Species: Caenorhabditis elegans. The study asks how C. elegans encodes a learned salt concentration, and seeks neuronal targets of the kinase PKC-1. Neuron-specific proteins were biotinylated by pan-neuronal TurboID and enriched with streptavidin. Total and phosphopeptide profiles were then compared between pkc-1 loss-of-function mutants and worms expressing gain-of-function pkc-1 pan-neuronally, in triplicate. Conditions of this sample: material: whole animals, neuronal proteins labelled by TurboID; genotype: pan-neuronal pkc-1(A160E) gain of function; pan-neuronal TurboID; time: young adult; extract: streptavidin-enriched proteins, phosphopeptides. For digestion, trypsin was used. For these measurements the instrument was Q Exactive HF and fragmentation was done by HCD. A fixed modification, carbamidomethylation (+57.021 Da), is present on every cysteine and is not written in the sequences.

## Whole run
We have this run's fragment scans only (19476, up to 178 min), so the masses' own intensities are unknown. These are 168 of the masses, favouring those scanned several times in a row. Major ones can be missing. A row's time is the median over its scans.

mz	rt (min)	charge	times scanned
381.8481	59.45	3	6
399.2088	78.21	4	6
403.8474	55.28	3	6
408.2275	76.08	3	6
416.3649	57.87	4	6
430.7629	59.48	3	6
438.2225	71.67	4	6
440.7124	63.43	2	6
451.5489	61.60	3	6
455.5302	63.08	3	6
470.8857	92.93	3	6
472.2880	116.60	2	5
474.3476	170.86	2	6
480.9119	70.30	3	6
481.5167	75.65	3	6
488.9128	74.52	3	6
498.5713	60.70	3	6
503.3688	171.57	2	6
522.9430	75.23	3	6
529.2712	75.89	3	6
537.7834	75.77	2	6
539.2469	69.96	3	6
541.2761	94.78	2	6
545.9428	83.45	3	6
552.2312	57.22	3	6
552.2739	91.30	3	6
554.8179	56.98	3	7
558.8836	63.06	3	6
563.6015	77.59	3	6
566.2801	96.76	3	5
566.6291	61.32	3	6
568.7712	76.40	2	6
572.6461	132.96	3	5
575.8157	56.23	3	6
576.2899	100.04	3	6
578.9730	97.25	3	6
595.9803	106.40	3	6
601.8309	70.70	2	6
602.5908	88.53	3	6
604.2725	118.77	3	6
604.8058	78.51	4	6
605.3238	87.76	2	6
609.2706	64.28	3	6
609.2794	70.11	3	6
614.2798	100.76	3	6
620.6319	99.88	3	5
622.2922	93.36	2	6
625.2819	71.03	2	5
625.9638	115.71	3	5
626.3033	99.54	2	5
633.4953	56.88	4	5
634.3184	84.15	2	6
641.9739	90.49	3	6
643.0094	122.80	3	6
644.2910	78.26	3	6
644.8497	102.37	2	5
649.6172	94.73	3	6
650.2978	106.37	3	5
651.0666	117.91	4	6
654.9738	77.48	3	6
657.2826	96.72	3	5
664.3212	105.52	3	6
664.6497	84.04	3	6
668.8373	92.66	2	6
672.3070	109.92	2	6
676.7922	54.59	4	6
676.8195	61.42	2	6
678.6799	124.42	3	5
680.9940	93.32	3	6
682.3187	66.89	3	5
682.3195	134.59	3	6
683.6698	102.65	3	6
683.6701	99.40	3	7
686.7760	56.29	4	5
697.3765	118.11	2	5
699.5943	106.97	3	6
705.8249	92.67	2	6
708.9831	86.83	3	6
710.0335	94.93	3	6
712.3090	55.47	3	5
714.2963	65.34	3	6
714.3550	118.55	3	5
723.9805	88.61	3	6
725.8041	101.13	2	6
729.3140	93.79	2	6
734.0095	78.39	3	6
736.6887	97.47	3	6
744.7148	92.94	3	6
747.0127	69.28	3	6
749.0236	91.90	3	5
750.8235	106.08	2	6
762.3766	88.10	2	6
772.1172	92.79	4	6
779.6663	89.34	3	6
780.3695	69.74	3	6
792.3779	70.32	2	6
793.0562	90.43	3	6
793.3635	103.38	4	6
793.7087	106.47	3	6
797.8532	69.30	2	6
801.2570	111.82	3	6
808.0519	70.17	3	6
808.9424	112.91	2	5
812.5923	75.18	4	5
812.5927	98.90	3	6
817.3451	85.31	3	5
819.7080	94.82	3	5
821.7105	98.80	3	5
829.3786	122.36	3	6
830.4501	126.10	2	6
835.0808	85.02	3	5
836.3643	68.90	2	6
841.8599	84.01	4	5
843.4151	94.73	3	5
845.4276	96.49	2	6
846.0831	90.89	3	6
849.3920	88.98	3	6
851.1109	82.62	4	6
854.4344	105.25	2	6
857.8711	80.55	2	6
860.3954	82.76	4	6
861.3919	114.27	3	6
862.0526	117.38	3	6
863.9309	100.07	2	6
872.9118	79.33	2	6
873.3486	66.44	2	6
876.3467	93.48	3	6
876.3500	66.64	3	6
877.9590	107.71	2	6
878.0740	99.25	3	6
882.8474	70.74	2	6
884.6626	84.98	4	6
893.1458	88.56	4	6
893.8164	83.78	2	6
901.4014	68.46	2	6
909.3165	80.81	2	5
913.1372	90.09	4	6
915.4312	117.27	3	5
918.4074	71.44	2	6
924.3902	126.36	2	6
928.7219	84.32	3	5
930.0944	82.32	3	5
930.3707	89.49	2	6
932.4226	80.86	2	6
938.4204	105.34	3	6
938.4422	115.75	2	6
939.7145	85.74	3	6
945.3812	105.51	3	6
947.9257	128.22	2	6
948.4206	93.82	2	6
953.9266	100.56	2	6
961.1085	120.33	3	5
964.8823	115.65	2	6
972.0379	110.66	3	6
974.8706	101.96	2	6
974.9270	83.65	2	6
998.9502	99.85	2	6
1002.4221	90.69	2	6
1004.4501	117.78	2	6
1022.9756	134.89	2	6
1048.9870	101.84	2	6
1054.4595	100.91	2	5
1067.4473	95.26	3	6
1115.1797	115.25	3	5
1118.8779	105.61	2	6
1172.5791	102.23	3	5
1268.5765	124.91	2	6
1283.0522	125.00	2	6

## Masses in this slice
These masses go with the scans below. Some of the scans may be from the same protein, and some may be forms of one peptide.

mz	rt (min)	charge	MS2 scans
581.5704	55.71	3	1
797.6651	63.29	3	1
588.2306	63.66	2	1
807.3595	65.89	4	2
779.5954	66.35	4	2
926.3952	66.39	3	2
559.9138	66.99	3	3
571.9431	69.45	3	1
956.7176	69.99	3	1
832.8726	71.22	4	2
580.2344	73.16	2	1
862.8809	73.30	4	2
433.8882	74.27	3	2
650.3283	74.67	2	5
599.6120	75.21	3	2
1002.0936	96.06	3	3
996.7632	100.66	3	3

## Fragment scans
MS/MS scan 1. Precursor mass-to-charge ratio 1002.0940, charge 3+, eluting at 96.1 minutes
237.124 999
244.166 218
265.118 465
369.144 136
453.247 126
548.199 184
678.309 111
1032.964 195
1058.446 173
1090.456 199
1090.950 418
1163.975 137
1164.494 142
Rank 1: TYADNLFPQQVAEQHEEQM(ox)SSGSS(ph)PK
ID confidence: 30%
Other possibilities: TYADNLFPQQVAEQHEEQM(ox)S(ph)SGSSPK, 10%; TYADNLFPQQVAEQHEEQM(ox)SS(ph)GSSPK, 10%; TYADNLFPQQVAEQHEEQM(ox)SSGS(ph)SPK, 10%
The peaks do not settle the modification site.
Protein: Protein arginine N-methyltransferase 5 (prmt-5, P46580), if the peptide is right
Labelled peaks for the first candidate:
237.124 999 a2
244.166 218 y2
265.118 465 b2
369.144 136 n/a
453.247 126 int(PQQV)
548.199 184 b5-NH3
678.309 111 b6
1032.964 195 n/a
1058.446 173 y19-CH4SO²⁺
1090.456 199 y19²⁺
1090.950 418 y19²⁺ iso1
1163.975 137 y20²⁺
1164.494 142 y11-H3PO4

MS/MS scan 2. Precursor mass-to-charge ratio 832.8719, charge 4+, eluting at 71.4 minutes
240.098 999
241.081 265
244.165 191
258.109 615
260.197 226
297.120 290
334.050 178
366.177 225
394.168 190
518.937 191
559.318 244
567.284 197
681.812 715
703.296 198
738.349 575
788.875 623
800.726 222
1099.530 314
Rank 1: EQGPPSTIKESSES(ph)SQTIDDNDSEKGGGQLK
ID confidence: 10%
Other possibilities: EQGPPSTIKESS(ph)ESSQTIDDNDSEKGGGQLK, 10%; EQGPPSTIKES(ph)SESSQTIDDNDSEKGGGQLK, 10%; EQGPPS(ph)TIKESSESSQTIDDNDSEKGGGQLK, 10%
The peaks do not settle the modification site.
Protein: Calcium/calmodulin-dependent protein kinase type II (unc-43, O62305), if the peptide is right
Labelled peaks for the first candidate:
240.098 999 b2-H2O
241.081 265 b2-NH3
244.165 191 n/a
258.109 615 b2
260.197 226 y2
297.120 290 b3-H2O
334.050 178 n/a
366.177 225 n/a
394.168 190 b4-H2O
518.937 191 n/a
559.318 244 y6
567.284 197 n/a
681.812 715 y13²⁺
703.296 198 n/a
738.349 575 y14²⁺
788.875 623 y15²⁺
800.726 222 n/a
1099.530 314 n/a

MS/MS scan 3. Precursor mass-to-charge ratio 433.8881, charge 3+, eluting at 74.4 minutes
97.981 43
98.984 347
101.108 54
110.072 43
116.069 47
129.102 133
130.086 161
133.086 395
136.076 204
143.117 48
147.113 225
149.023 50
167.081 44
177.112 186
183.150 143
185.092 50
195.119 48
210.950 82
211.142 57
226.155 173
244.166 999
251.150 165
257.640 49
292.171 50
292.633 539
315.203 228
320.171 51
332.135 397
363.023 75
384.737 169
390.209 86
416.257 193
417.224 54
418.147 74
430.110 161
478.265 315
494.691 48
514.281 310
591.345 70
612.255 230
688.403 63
Rank 1: IHS(ph)PPPIYAPK
ID confidence: 99%
Other possibilities: none in contention
Protein: Uncharacterized protein (CELE_Y76A2B.4, Q9XWD0)
Labelled peaks:
97.981 43 n/a
98.984 347 n/a
101.108 54 immonium K
110.072 43 immonium H
116.069 47 n/a
129.102 133 y1-H2O
130.086 161 y1-NH3
133.086 395 n/a
136.076 204 immonium Y
143.117 48 n/a
147.113 225 y1
149.023 50 n/a
167.081 44 n/a
177.112 186 n/a
183.150 143 int(PI-CO)
185.092 50 n/a
195.119 48 n/a
210.950 82 n/a
211.142 57 int(PI)
226.155 173 y2-H2O
244.166 999 y2
251.150 165 b2
257.640 49 b5-H3PO4²⁺
292.171 50 n/a
292.633 539 n/a
315.203 228 y3
320.171 51 b3-H3PO4
332.135 397 n/a
363.023 75 n/a
384.737 169 n/a
390.209 86 n/a
416.257 193 n/a
417.224 54 b4-H3PO4
418.147 74 b3
430.110 161 n/a
478.265 315 y4
494.691 48 n/a
514.281 310 b5-H3PO4
591.345 70 y5
612.255 230 b5
688.403 63 y6

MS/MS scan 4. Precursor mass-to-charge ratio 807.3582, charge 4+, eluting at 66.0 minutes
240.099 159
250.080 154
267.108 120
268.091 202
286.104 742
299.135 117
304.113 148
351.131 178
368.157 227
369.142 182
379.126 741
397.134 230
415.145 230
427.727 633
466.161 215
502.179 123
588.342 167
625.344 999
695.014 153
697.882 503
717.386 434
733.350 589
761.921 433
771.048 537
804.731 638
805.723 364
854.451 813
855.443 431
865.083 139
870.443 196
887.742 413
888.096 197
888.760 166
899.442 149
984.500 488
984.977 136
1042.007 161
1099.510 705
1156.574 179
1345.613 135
Rank 1: ESSESS(ph)QTIDDNDSEKGGGQLKHENTVVR
ID confidence: 30%
Other possibilities: ESSESSQT(ph)IDDNDSEKGGGQLKHENTVVR, 30%; ESSES(ph)SQTIDDNDSEKGGGQLKHENTVVR, 10%; ES(ph)SESSQTIDDNDSEKGGGQLKHENTVVR, 10%
The peaks do not settle the modification site.
Protein: Calcium/calmodulin-dependent protein kinase type II (unc-43, O62305), if the peptide is right
Labelled peaks for the first candidate:
240.099 159 n/a
250.080 154 n/a
267.108 120 int(HE)
268.091 202 n/a
286.104 742 b3-H2O
299.135 117 n/a
304.113 148 b3
351.131 178 n/a
368.157 227 n/a
369.142 182 n/a
379.126 741 n/a
397.134 230 n/a
415.145 230 b4-H2O
427.727 633 y7²⁺
466.161 215 n/a
502.179 123 b5-H2O
588.342 167 y5
625.344 999 n/a
695.014 153 y19³⁺
697.882 503 y13²⁺
717.386 434 y6
733.350 589 y20³⁺
761.921 433 y14²⁺
771.048 537 y21³⁺
804.731 638 y22³⁺
805.723 364 n/a
854.451 813 y7
855.443 431 n/a
865.083 139 n/a
870.443 196 n/a
887.742 413 n/a
888.096 197 n/a
888.760 166 n/a
899.442 149 n/a
984.500 488 y18²⁺
984.977 136 n/a
1042.007 161 y19²⁺
1099.510 705 y20²⁺
1156.574 179 n/a
1345.613 135 y24-NH3²⁺

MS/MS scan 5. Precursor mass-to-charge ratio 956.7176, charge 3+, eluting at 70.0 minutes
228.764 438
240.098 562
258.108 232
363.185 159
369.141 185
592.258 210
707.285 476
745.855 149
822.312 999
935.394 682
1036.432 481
Rank 1: EQGPPS(ph)TIKESSES(ph)SQTIDDNDSEK
ID confidence: 10%
Other possibilities: EQGPPS(ph)TIKESS(ph)ESSQTIDDNDSEK, 10%; EQGPPSTIKESS(ph)ES(ph)SQTIDDNDSEK, 10%; EQGPPSTIKES(ph)SES(ph)SQTIDDNDSEK, 10%
The peaks do not settle the modification site.
Protein: Calcium/calmodulin-dependent protein kinase type II (unc-43, O62305), if the peptide is right
Labelled peaks for the first candidate:
228.764 438 n/a
240.098 562 b2-H2O
258.108 232 b2
363.185 159 y3
369.141 185 n/a
592.258 210 y5
707.285 476 y6
745.855 149 n/a
822.312 999 y7
935.394 682 y8
1036.432 481 y9

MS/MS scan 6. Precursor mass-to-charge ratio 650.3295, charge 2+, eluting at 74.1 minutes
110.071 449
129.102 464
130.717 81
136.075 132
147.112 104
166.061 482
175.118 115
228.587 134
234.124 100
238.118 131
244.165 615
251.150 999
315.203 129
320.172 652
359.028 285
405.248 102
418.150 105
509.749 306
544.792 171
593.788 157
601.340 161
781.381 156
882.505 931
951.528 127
The same neutral mass as scan 3, at another charge and at about the same time. Shared peaks include scan 3's b2, b3, y1, y2 and y3.
Rank 1: IHS(ph)PPPIYAPK
ID confidence: 99%
Other possibilities: none in contention
Protein: Uncharacterized protein (CELE_Y76A2B.4, Q9XWD0)
Labelled peaks:
110.071 449 immonium H
129.102 464 y1-H2O
130.717 81 n/a
136.075 132 immonium Y
147.112 104 y1
166.061 482 n/a
175.118 115 n/a
228.587 134 n/a
234.124 100 n/a
238.118 131 n/a
244.165 615 y2
251.150 999 b2
315.203 129 y3
320.172 652 b3-H3PO4
359.028 285 n/a
405.248 102 int(PPPI)
418.150 105 b3
509.749 306 n/a
544.792 171 y10-H3PO4²⁺
593.788 157 y10²⁺
601.340 161 p-H3PO4²⁺
781.381 156 n/a
882.505 931 y8
951.528 127 y9-H3PO4

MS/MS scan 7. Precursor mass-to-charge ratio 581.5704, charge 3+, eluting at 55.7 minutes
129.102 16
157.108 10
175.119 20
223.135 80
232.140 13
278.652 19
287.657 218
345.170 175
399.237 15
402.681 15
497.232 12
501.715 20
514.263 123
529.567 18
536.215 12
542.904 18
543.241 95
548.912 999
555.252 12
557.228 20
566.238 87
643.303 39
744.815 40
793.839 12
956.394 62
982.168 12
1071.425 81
Rank 1: RIEDEES(ph)DDEGRGR
ID confidence: 99%
Other possibilities: none in contention
Protein: Methionine synthase reductase (mtrr-1, Q17574)
Labelled peaks:
129.102 16 n/a
157.108 10 y1-H2O
175.119 20 y1
223.135 80 y4²⁺
232.140 13 y2
278.652 19 y5-H2O²⁺
287.657 218 y5²⁺
345.170 175 y6²⁺
399.237 15 b3
402.681 15 y7²⁺
497.232 12 b4-NH3
501.715 20 y9-H3PO4²⁺
514.263 123 b4
529.567 18 n/a
536.215 12 b9-H3PO4²⁺
542.904 18 n/a
543.241 95 n/a
548.912 999 p-H3PO4³⁺
555.252 12 n/a
557.228 20 n/a
566.238 87 y10-H3PO4²⁺
643.303 39 b5
744.815 40 y13-H3PO4²⁺
793.839 12 n/a
956.394 62 b8-H3PO4
982.168 12 n/a
1071.425 81 b9-H3PO4

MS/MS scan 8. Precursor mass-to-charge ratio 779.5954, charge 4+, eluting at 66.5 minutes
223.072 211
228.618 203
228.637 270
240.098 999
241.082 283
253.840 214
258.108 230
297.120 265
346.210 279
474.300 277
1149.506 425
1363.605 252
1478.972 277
Rank 1: EQGPPSTIKESS(ph)ESSQTIDDNDSEKAQK
ID confidence: 10%
Other possibilities: EQGPPSTIKESSES(ph)SQTIDDNDSEKAQK, 10%; EQGPPSTIKES(ph)SESSQTIDDNDSEKAQK, 10%; EQGPPSTIKESSESS(ph)QTIDDNDSEKAQK, 10%
The peaks do not settle the modification site.
Protein: a variant or close relative of Calcium/calmodulin-dependent protein kinase type II (unc-43, O62305), if the peptide is right
Labelled peaks for the first candidate:
223.072 211 n/a
228.618 203 n/a
228.637 270 n/a
240.098 999 b2-H2O
241.082 283 b2-NH3
253.840 214 n/a
258.108 230 b2
297.120 265 b3-H2O
346.210 279 y3
474.300 277 y4
1149.506 425 y10
1363.605 252 n/a
1478.972 277 n/a

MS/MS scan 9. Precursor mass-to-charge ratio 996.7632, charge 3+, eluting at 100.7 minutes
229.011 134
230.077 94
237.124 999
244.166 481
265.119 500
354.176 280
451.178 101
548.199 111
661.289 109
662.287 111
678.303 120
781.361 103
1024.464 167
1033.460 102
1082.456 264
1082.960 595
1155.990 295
Rank 1: TYADNLFPQQVAEQHEEQMSSGSS(ph)PK
ID confidence: 35%
Other possibilities: TYADNLFPQQVAEQHEEQMS(ph)SGSSPK, 10%; TYADNLFPQQVAEQHEEQMSS(ph)GSSPK, 10%; TYADNLFPQQVAEQHEEQMSSGS(ph)SPK, 5%
The peaks do not settle the modification site.
Protein: Protein arginine N-methyltransferase 5 (prmt-5, P46580), if the peptide is right
Labelled peaks for the first candidate:
229.011 134 n/a
230.077 94 int(DN)
237.124 999 a2
244.166 481 y2
265.119 500 b2
354.176 280 int(PQQ)
451.178 101 b4
548.199 111 b5-NH3
661.289 109 b6-NH3
662.287 111 n/a
678.303 120 b6
781.361 103 n/a
1024.464 167 n/a
1033.460 102 b9-NH3
1082.456 264 y19²⁺
1082.960 595 y19²⁺ iso1
1155.990 295 y20²⁺

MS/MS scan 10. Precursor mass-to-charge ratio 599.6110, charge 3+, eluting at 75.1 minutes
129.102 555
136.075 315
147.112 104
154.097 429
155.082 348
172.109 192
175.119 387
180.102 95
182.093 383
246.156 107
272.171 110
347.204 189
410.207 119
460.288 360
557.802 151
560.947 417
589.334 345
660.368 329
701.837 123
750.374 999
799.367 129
Rank 1: no peptide assigned

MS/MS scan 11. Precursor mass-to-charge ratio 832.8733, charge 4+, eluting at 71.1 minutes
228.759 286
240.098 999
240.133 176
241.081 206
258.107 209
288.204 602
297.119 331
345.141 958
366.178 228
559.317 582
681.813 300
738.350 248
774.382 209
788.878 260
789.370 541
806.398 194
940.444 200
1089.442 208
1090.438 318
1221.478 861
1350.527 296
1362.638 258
Rank 1: EQGPPSTIKESSES(ph)SQTIDDNDSEKGGGQLK
ID confidence: 10%
Other possibilities: EQGPPSTIKESS(ph)ESSQTIDDNDSEKGGGQLK, 10%; EQGPPSTIKES(ph)SESSQTIDDNDSEKGGGQLK, 10%; EQGPPS(ph)TIKESSESSQTIDDNDSEKGGGQLK, 10%
The peaks do not settle the modification site.
Protein: Calcium/calmodulin-dependent protein kinase type II (unc-43, O62305), if the peptide is right
Labelled peaks for the first candidate:
228.759 286 n/a
240.098 999 b2-H2O
240.133 176 n/a
241.081 206 b2-NH3
258.107 209 b2
288.204 602 n/a
297.119 331 b3-H2O
345.141 958 n/a
366.178 228 n/a
559.317 582 y6
681.813 300 y13²⁺
738.350 248 y14²⁺
774.382 209 n/a
788.878 260 y15²⁺
789.370 541 n/a
806.398 194 n/a
940.444 200 n/a
1089.442 208 n/a
1090.438 318 b20-NH3²⁺
1221.478 861 n/a
1350.527 296 n/a
1362.638 258 y13

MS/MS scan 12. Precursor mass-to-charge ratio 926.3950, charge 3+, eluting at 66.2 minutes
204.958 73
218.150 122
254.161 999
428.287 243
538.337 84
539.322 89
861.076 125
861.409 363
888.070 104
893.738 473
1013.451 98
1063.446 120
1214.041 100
Rank 1: none found

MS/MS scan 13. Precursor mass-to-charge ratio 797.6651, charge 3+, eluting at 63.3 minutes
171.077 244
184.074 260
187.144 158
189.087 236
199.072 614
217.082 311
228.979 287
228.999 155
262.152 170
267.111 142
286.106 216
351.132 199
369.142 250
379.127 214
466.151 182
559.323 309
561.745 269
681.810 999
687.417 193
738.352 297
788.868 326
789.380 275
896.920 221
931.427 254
Rank 1: ESSESS(ph)QTIDDNDSEKGGGQLK
ID confidence: 25%
Other possibilities: ESSES(ph)SQTIDDNDSEKGGGQLK, 25%; ES(ph)SESSQTIDDNDSEKGGGQLK, 20%; ESS(ph)ESSQTIDDNDSEKGGGQLK, 15%
The peaks do not settle the modification site.
Protein: Calcium/calmodulin-dependent protein kinase type II (unc-43, O62305)
Labelled peaks for the first candidate:
171.077 244 n/a
184.074 260 n/a
187.144 158 n/a
189.087 236 a2
199.072 614 b2-H2O
217.082 311 b2
228.979 287 n/a
228.999 155 n/a
262.152 170 n/a
267.111 142 n/a
286.106 216 b3-H2O
351.132 199 n/a
369.142 250 n/a
379.127 214 n/a
466.151 182 n/a
559.323 309 y6
561.745 269 n/a
681.810 999 y13²⁺
687.417 193 y7
738.352 297 y14²⁺
788.868 326 y15²⁺
789.380 275 n/a
896.920 221 n/a
931.427 254 n/a

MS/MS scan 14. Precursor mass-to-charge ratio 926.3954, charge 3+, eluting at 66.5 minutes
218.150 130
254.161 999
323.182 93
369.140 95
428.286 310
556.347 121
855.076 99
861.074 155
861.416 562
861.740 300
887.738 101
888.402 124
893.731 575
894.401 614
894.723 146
Rank 1: RPS(ph)AS(ph)NDSNCRTSNATQVDQPLAK
ID confidence: 10%
Other possibilities: RPS(ph)ASNDS(ph)NCRTSNATQVDQPLAK, 10%; RPS(ph)ASNDSNCRTS(ph)NATQVDQPLAK, 10%; RPS(ph)ASNDSNCRTSNAT(ph)QVDQPLAK, 5%
The peaks do not settle the modification site.
Protein: adenylate cyclase (acy-1, Q19523), if the peptide is right
Labelled peaks for the first candidate:
218.150 130 y2
254.161 999 b2
323.182 93 b3-H3PO4
369.140 95 n/a
428.286 310 y4
556.347 121 y5
855.076 99 n/a
861.074 155 n/a
861.416 562 n/a
861.740 300 n/a
887.738 101 n/a
888.402 124 n/a
893.731 575 p-H3PO4³⁺
894.401 614 n/a
894.723 146 n/a

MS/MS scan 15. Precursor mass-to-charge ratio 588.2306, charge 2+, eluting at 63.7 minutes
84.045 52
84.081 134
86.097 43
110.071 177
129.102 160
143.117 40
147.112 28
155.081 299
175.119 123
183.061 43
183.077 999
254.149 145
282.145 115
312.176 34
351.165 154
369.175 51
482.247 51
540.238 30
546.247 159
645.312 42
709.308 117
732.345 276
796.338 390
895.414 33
Rank 1: (ac)-S(ph)AVSYSM(ox)HR
ID confidence: 99%
Other possibilities: none in contention
Protein: Intermediate filament protein ifb-2 (ifb-2, Q19286)
Labelled peaks:
84.045 52 n/a
84.081 134 n/a
86.097 43 n/a
110.071 177 immonium H
129.102 160 n/a
143.117 40 n/a
147.112 28 n/a
155.081 299 n/a
175.119 123 y1
183.061 43 n/a
183.077 999 b2-H3PO4
254.149 145 n/a
282.145 115 b3-H3PO4
312.176 34 y2
351.165 154 n/a
369.175 51 b4-H3PO4
482.247 51 y4-CH4SO
540.238 30 n/a
546.247 159 y4
645.312 42 y5-CH4SO
709.308 117 y5
732.345 276 y6-CH4SO
796.338 390 y6
895.414 33 y7

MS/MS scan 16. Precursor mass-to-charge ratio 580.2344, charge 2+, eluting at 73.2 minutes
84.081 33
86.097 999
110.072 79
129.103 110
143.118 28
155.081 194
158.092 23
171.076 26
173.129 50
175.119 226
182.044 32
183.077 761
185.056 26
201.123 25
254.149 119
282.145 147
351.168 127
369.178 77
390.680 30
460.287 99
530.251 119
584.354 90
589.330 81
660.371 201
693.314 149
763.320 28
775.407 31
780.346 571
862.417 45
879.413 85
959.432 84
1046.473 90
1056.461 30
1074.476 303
Relative to scan 15, this peptide measures about 15.99 Da lighter. Recurring here: that scan's y1. Shifted by that mass: that scan's y4 to 530.25, y5 to 693.31, y6 to 780.35, y7 to 879.41.
Rank 1: (ac)-S(ph)AVSYSMHR
ID confidence: 99%
Other possibilities: none in contention
Protein: Intermediate filament protein ifb-2 (ifb-2, Q19286)
Labelled peaks:
84.081 33 n/a
86.097 999 n/a
110.072 79 immonium H
129.103 110 n/a
143.118 28 n/a
155.081 194 n/a
158.092 23 y1-NH3
171.076 26 n/a
173.129 50 n/a
175.119 226 y1
182.044 32 n/a
183.077 761 b2-H3PO4
185.056 26 n/a
201.123 25 n/a
254.149 119 n/a
282.145 147 b3-H3PO4
351.168 127 n/a
369.178 77 b4-H3PO4
390.680 30 y6²⁺
460.287 99 n/a
530.251 119 y4
584.354 90 n/a
589.330 81 n/a
660.371 201 n/a
693.314 149 y5
763.320 28 y6-NH3
775.407 31 n/a
780.346 571 y6
862.417 45 n/a
879.413 85 y7
959.432 84 n/a
1046.473 90 n/a
1056.461 30 n/a
1074.476 303 n/a

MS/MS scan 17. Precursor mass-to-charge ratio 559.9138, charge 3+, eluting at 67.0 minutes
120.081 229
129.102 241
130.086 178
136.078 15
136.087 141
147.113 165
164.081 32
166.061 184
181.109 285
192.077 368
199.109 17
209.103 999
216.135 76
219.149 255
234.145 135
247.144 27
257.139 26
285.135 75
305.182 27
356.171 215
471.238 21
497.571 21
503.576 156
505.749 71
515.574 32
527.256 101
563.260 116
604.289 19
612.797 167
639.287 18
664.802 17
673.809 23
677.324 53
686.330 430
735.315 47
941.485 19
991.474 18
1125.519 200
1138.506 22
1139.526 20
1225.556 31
Rank 1: AHFVDS(ph)SERYTASK
ID confidence: 95%
Other possibilities: none in contention
Protein: adenylate cyclase (acy-1, Q19523)
Labelled peaks:
120.081 229 immonium F
129.102 241 y1-H2O
130.086 178 y1-NH3
136.078 15 immonium Y
136.087 141 n/a
147.113 165 y1
164.081 32 n/a
166.061 184 n/a
181.109 285 a2
192.077 368 n/a
199.109 17 n/a
209.103 999 b2
216.135 76 y2-H2O
219.149 255 int(FV-CO)
234.145 135 y2
247.144 27 int(FV)
257.139 26 int(HF-CO)
285.135 75 int(HF)
305.182 27 y3
356.171 215 b3
471.238 21 y8²⁺
497.571 21 n/a
503.576 156 n/a
505.749 71 y9-H3PO4²⁺
515.574 32 n/a
527.256 101 p-H3PO4³⁺
563.260 116 y10-H3PO4²⁺
604.289 19 n/a
612.797 167 y11-H3PO4²⁺
639.287 18 b6-H3PO4
664.802 17 n/a
673.809 23 b12-H3PO4²⁺
677.324 53 n/a
686.330 430 y12-H3PO4²⁺
735.315 47 y12²⁺
941.485 19 n/a
991.474 18 n/a
1125.519 200 y10-H3PO4
1138.506 22 n/a
1139.526 20 n/a
1225.556 31 n/a

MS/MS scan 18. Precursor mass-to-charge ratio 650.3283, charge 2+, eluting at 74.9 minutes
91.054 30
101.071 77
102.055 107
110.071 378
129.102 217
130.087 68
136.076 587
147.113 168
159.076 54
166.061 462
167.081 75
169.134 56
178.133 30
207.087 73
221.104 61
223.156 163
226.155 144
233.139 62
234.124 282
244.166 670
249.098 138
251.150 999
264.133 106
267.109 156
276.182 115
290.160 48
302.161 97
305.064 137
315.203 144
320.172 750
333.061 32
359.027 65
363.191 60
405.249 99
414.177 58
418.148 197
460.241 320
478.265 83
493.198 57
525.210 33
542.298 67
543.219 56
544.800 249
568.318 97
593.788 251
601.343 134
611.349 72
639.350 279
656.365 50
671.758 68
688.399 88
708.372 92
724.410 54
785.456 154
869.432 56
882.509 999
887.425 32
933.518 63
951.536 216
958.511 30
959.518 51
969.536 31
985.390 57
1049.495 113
Same neutral mass as scan 3, at another charge. The peaks in common include scan 3's b2, b3, y1, y2, y3, y4 and y6.
Rank 1: IHS(ph)PPPIYAPK
ID confidence: 99%
Other possibilities: none in contention
Protein: Uncharacterized protein (CELE_Y76A2B.4, Q9XWD0)
Labelled peaks:
91.054 30 n/a
101.071 77 n/a
102.055 107 n/a
110.071 378 immonium H
129.102 217 y1-H2O
130.087 68 y1-NH3
136.076 587 immonium Y
147.113 168 y1
159.076 54 n/a
166.061 462 n/a
167.081 75 n/a
169.134 56 n/a
178.133 30 n/a
207.087 73 n/a
221.104 61 n/a
223.156 163 a2
226.155 144 y2-H2O
233.139 62 b2-H2O
234.124 282 n/a
244.166 670 y2
249.098 138 n/a
251.150 999 b2
264.133 106 n/a
267.109 156 n/a
276.182 115 n/a
290.160 48 n/a
302.161 97 n/a
305.064 137 int(HS(ph))
315.203 144 y3
320.172 750 b3-H3PO4
333.061 32 n/a
359.027 65 n/a
363.191 60 n/a
405.249 99 int(PPPI)
414.177 58 n/a
418.148 197 b3
460.241 320 n/a
478.265 83 y4
493.198 57 n/a
525.210 33 n/a
542.298 67 int(PPIYA)
543.219 56 n/a
544.800 249 y10-H3PO4²⁺
568.318 97 n/a
593.788 251 y10²⁺
601.343 134 p-H3PO4²⁺
611.349 72 n/a
639.350 279 int(PPPIYA)
656.365 50 n/a
671.758 68 n/a
688.399 88 y6
708.372 92 n/a
724.410 54 b7-H3PO4
785.456 154 y7
869.432 56 n/a
882.509 999 y8
887.425 32 n/a
933.518 63 n/a
951.536 216 y9-H3PO4
958.511 30 b9-H3PO4
959.518 51 n/a
969.536 31 n/a
985.390 57 n/a
1049.495 113 n/a

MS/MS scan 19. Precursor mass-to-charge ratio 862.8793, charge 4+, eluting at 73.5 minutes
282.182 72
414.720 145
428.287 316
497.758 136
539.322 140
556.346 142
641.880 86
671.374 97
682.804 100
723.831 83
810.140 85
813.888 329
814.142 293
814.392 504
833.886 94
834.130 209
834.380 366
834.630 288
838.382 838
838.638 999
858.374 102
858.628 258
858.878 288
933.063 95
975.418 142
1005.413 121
Rank 1: DASELRRPS(ph)ASNDSNCRTSNAT(ph)QVDQPLAK
ID confidence: 10%
Other possibilities: DASELRRPS(ph)ASNDSNCRTS(ph)NATQVDQPLAK, 5%; DASELRRPS(ph)ASNDS(ph)NCRTSNATQVDQPLAK, 5%; DAS(ph)ELRRPSASNDSNCRTSNAT(ph)QVDQPLAK, 5%
The peaks do not settle the modification site.
Protein: adenylate cyclase (acy-1, Q19523), if the peptide is right
Labelled peaks for the first candidate:
282.182 72 int(PLA)
414.720 145 b7²⁺
428.287 316 y4
497.758 136 b9-H3PO4²⁺
539.322 140 y5-NH3
556.346 142 y5
641.880 86 n/a
671.374 97 y6
682.804 100 b12²⁺
723.831 83 n/a
810.140 85 n/a
813.888 329 n/a
814.142 293 n/a
814.392 504 n/a
833.886 94 n/a
834.130 209 n/a
834.380 366 n/a
834.630 288 n/a
838.382 838 p-H3PO4⁴⁺
838.638 999 p-H3PO4⁴⁺ iso1
858.374 102 p-H2O⁴⁺
858.628 258 p-NH3⁴⁺
858.878 288 p-NH3⁴⁺ iso1
933.063 95 n/a
975.418 142 n/a
1005.413 121 n/a

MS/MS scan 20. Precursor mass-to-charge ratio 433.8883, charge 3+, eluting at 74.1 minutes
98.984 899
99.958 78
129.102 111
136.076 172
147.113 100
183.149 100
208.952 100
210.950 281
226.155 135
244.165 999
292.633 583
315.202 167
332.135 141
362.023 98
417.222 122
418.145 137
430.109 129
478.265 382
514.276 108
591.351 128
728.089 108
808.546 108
Same precursor as scan 3 and at about the same time. The peaks in common include scan 3's b3, y1, y2, y3, y4 and y5.
Rank 1: IHS(ph)PPPIYAPK
ID confidence: 99%
Other possibilities: none in contention
Protein: Uncharacterized protein (CELE_Y76A2B.4, Q9XWD0)
Labelled peaks:
98.984 899 n/a
99.958 78 n/a
129.102 111 y1-H2O
136.076 172 immonium Y
147.113 100 y1
183.149 100 n/a
208.952 100 n/a
210.950 281 n/a
226.155 135 y2-H2O
244.165 999 y2
292.633 583 n/a
315.202 167 y3
332.135 141 n/a
362.023 98 n/a
417.222 122 b4-H3PO4
418.145 137 b3
430.109 129 n/a
478.265 382 y4
514.276 108 b5-H3PO4
591.351 128 y5
728.089 108 n/a
808.546 108 n/a

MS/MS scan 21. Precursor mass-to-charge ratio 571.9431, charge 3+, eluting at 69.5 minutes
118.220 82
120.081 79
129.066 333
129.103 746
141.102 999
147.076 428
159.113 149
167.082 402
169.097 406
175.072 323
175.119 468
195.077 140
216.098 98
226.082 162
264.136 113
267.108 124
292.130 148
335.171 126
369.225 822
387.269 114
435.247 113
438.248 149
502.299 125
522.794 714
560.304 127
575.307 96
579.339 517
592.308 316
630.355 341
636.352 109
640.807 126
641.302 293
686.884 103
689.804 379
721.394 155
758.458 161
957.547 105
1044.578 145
Rank 1: SSS(ph)TNLSAQKQDIVR
ID confidence: 90%
Other possibilities: SSST(ph)NLSAQKQDIVR, 5%
The peaks do not settle the modification site.
Protein: Calcium/calmodulin-dependent protein kinase type II (unc-43, O62305)
Labelled peaks for the first candidate:
118.220 82 n/a
120.081 79 n/a
129.066 333 n/a
129.103 746 n/a
141.102 999 n/a
147.076 428 a2
159.113 149 n/a
167.082 402 n/a
169.097 406 n/a
175.072 323 b2
175.119 468 y1
195.077 140 n/a
216.098 98 n/a
226.082 162 n/a
264.136 113 n/a
267.108 124 n/a
292.130 148 n/a
335.171 126 n/a
369.225 822 n/a
387.269 114 y3
435.247 113 y7-NH3²⁺
438.248 149 n/a
502.299 125 y4
522.794 714 y9²⁺
560.304 127 n/a
575.307 96 n/a
579.339 517 y10²⁺
592.308 316 n/a
630.355 341 y5
636.352 109 y11²⁺
640.807 126 n/a
641.302 293 n/a
686.884 103 y12²⁺
689.804 379 n/a
721.394 155 y13-H3PO4²⁺
758.458 161 y6
957.547 105 y8
1044.578 145 y9

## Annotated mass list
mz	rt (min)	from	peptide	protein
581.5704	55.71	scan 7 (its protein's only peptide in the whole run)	RIEDEES(ph)DDEGRGR	mtrr-1 (rests on one peptide)
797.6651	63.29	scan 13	ESSESS(ph)QTIDDNDSEKGGGQLK (site uncertain)	unc-43
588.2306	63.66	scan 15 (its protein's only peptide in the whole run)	(ac)-S(ph)AVSYSM(ox)HR	ifb-2 (rests on one peptide)
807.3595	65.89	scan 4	ESSESS(ph)QTIDDNDSEKGGGQLKHENTVVR (only a guess)	unc-43, if the peptide is right
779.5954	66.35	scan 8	EQGPPSTIKESS(ph)ESSQTIDDNDSEKAQK (only a guess)	a variant or close relative of unc-43, if the peptide is right
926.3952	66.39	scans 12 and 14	RPS(ph)AS(ph)NDSNCRTSNATQVDQPLAK (only a guess)	acy-1, if the peptide is right
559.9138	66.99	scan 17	AHFVDS(ph)SERYTASK	acy-1
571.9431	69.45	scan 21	SSS(ph)TNLSAQKQDIVR (site uncertain)	unc-43
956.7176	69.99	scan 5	EQGPPS(ph)TIKESSES(ph)SQTIDDNDSEK (only a guess)	unc-43, if the peptide is right
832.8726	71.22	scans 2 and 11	EQGPPSTIKESSES(ph)SQTIDDNDSEKGGGQLK (only a guess)	unc-43, if the peptide is right
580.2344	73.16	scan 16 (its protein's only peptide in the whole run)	(ac)-S(ph)AVSYSMHR	ifb-2 (rests on one peptide)
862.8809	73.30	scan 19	DASELRRPS(ph)ASNDSNCRTSNAT(ph)QVDQPLAK (only a guess)	acy-1, if the peptide is right
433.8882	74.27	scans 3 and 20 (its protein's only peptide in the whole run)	IHS(ph)PPPIYAPK	Uncharacterized protein (Q9XWD0) (rests on one peptide)
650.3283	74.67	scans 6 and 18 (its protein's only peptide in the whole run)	IHS(ph)PPPIYAPK	Uncharacterized protein (Q9XWD0) (rests on one peptide)
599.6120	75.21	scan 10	not assigned	-
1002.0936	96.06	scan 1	TYADNLFPQQVAEQHEEQM(ox)SSGSS(ph)PK (only a guess)	prmt-5, if the peptide is right
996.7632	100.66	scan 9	TYADNLFPQQVAEQHEEQMSSGSS(ph)PK (only a guess)	prmt-5, if the peptide is right

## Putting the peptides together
- Scans 13 and 21: 2 peptides of Calcium/calmodulin-dependent protein kinase type II (unc-43, O62305). These scans cover residues 532-553 and 579-593 of its 720 residues. Scans 2, 4, 5, 8 and 11 may belong here too.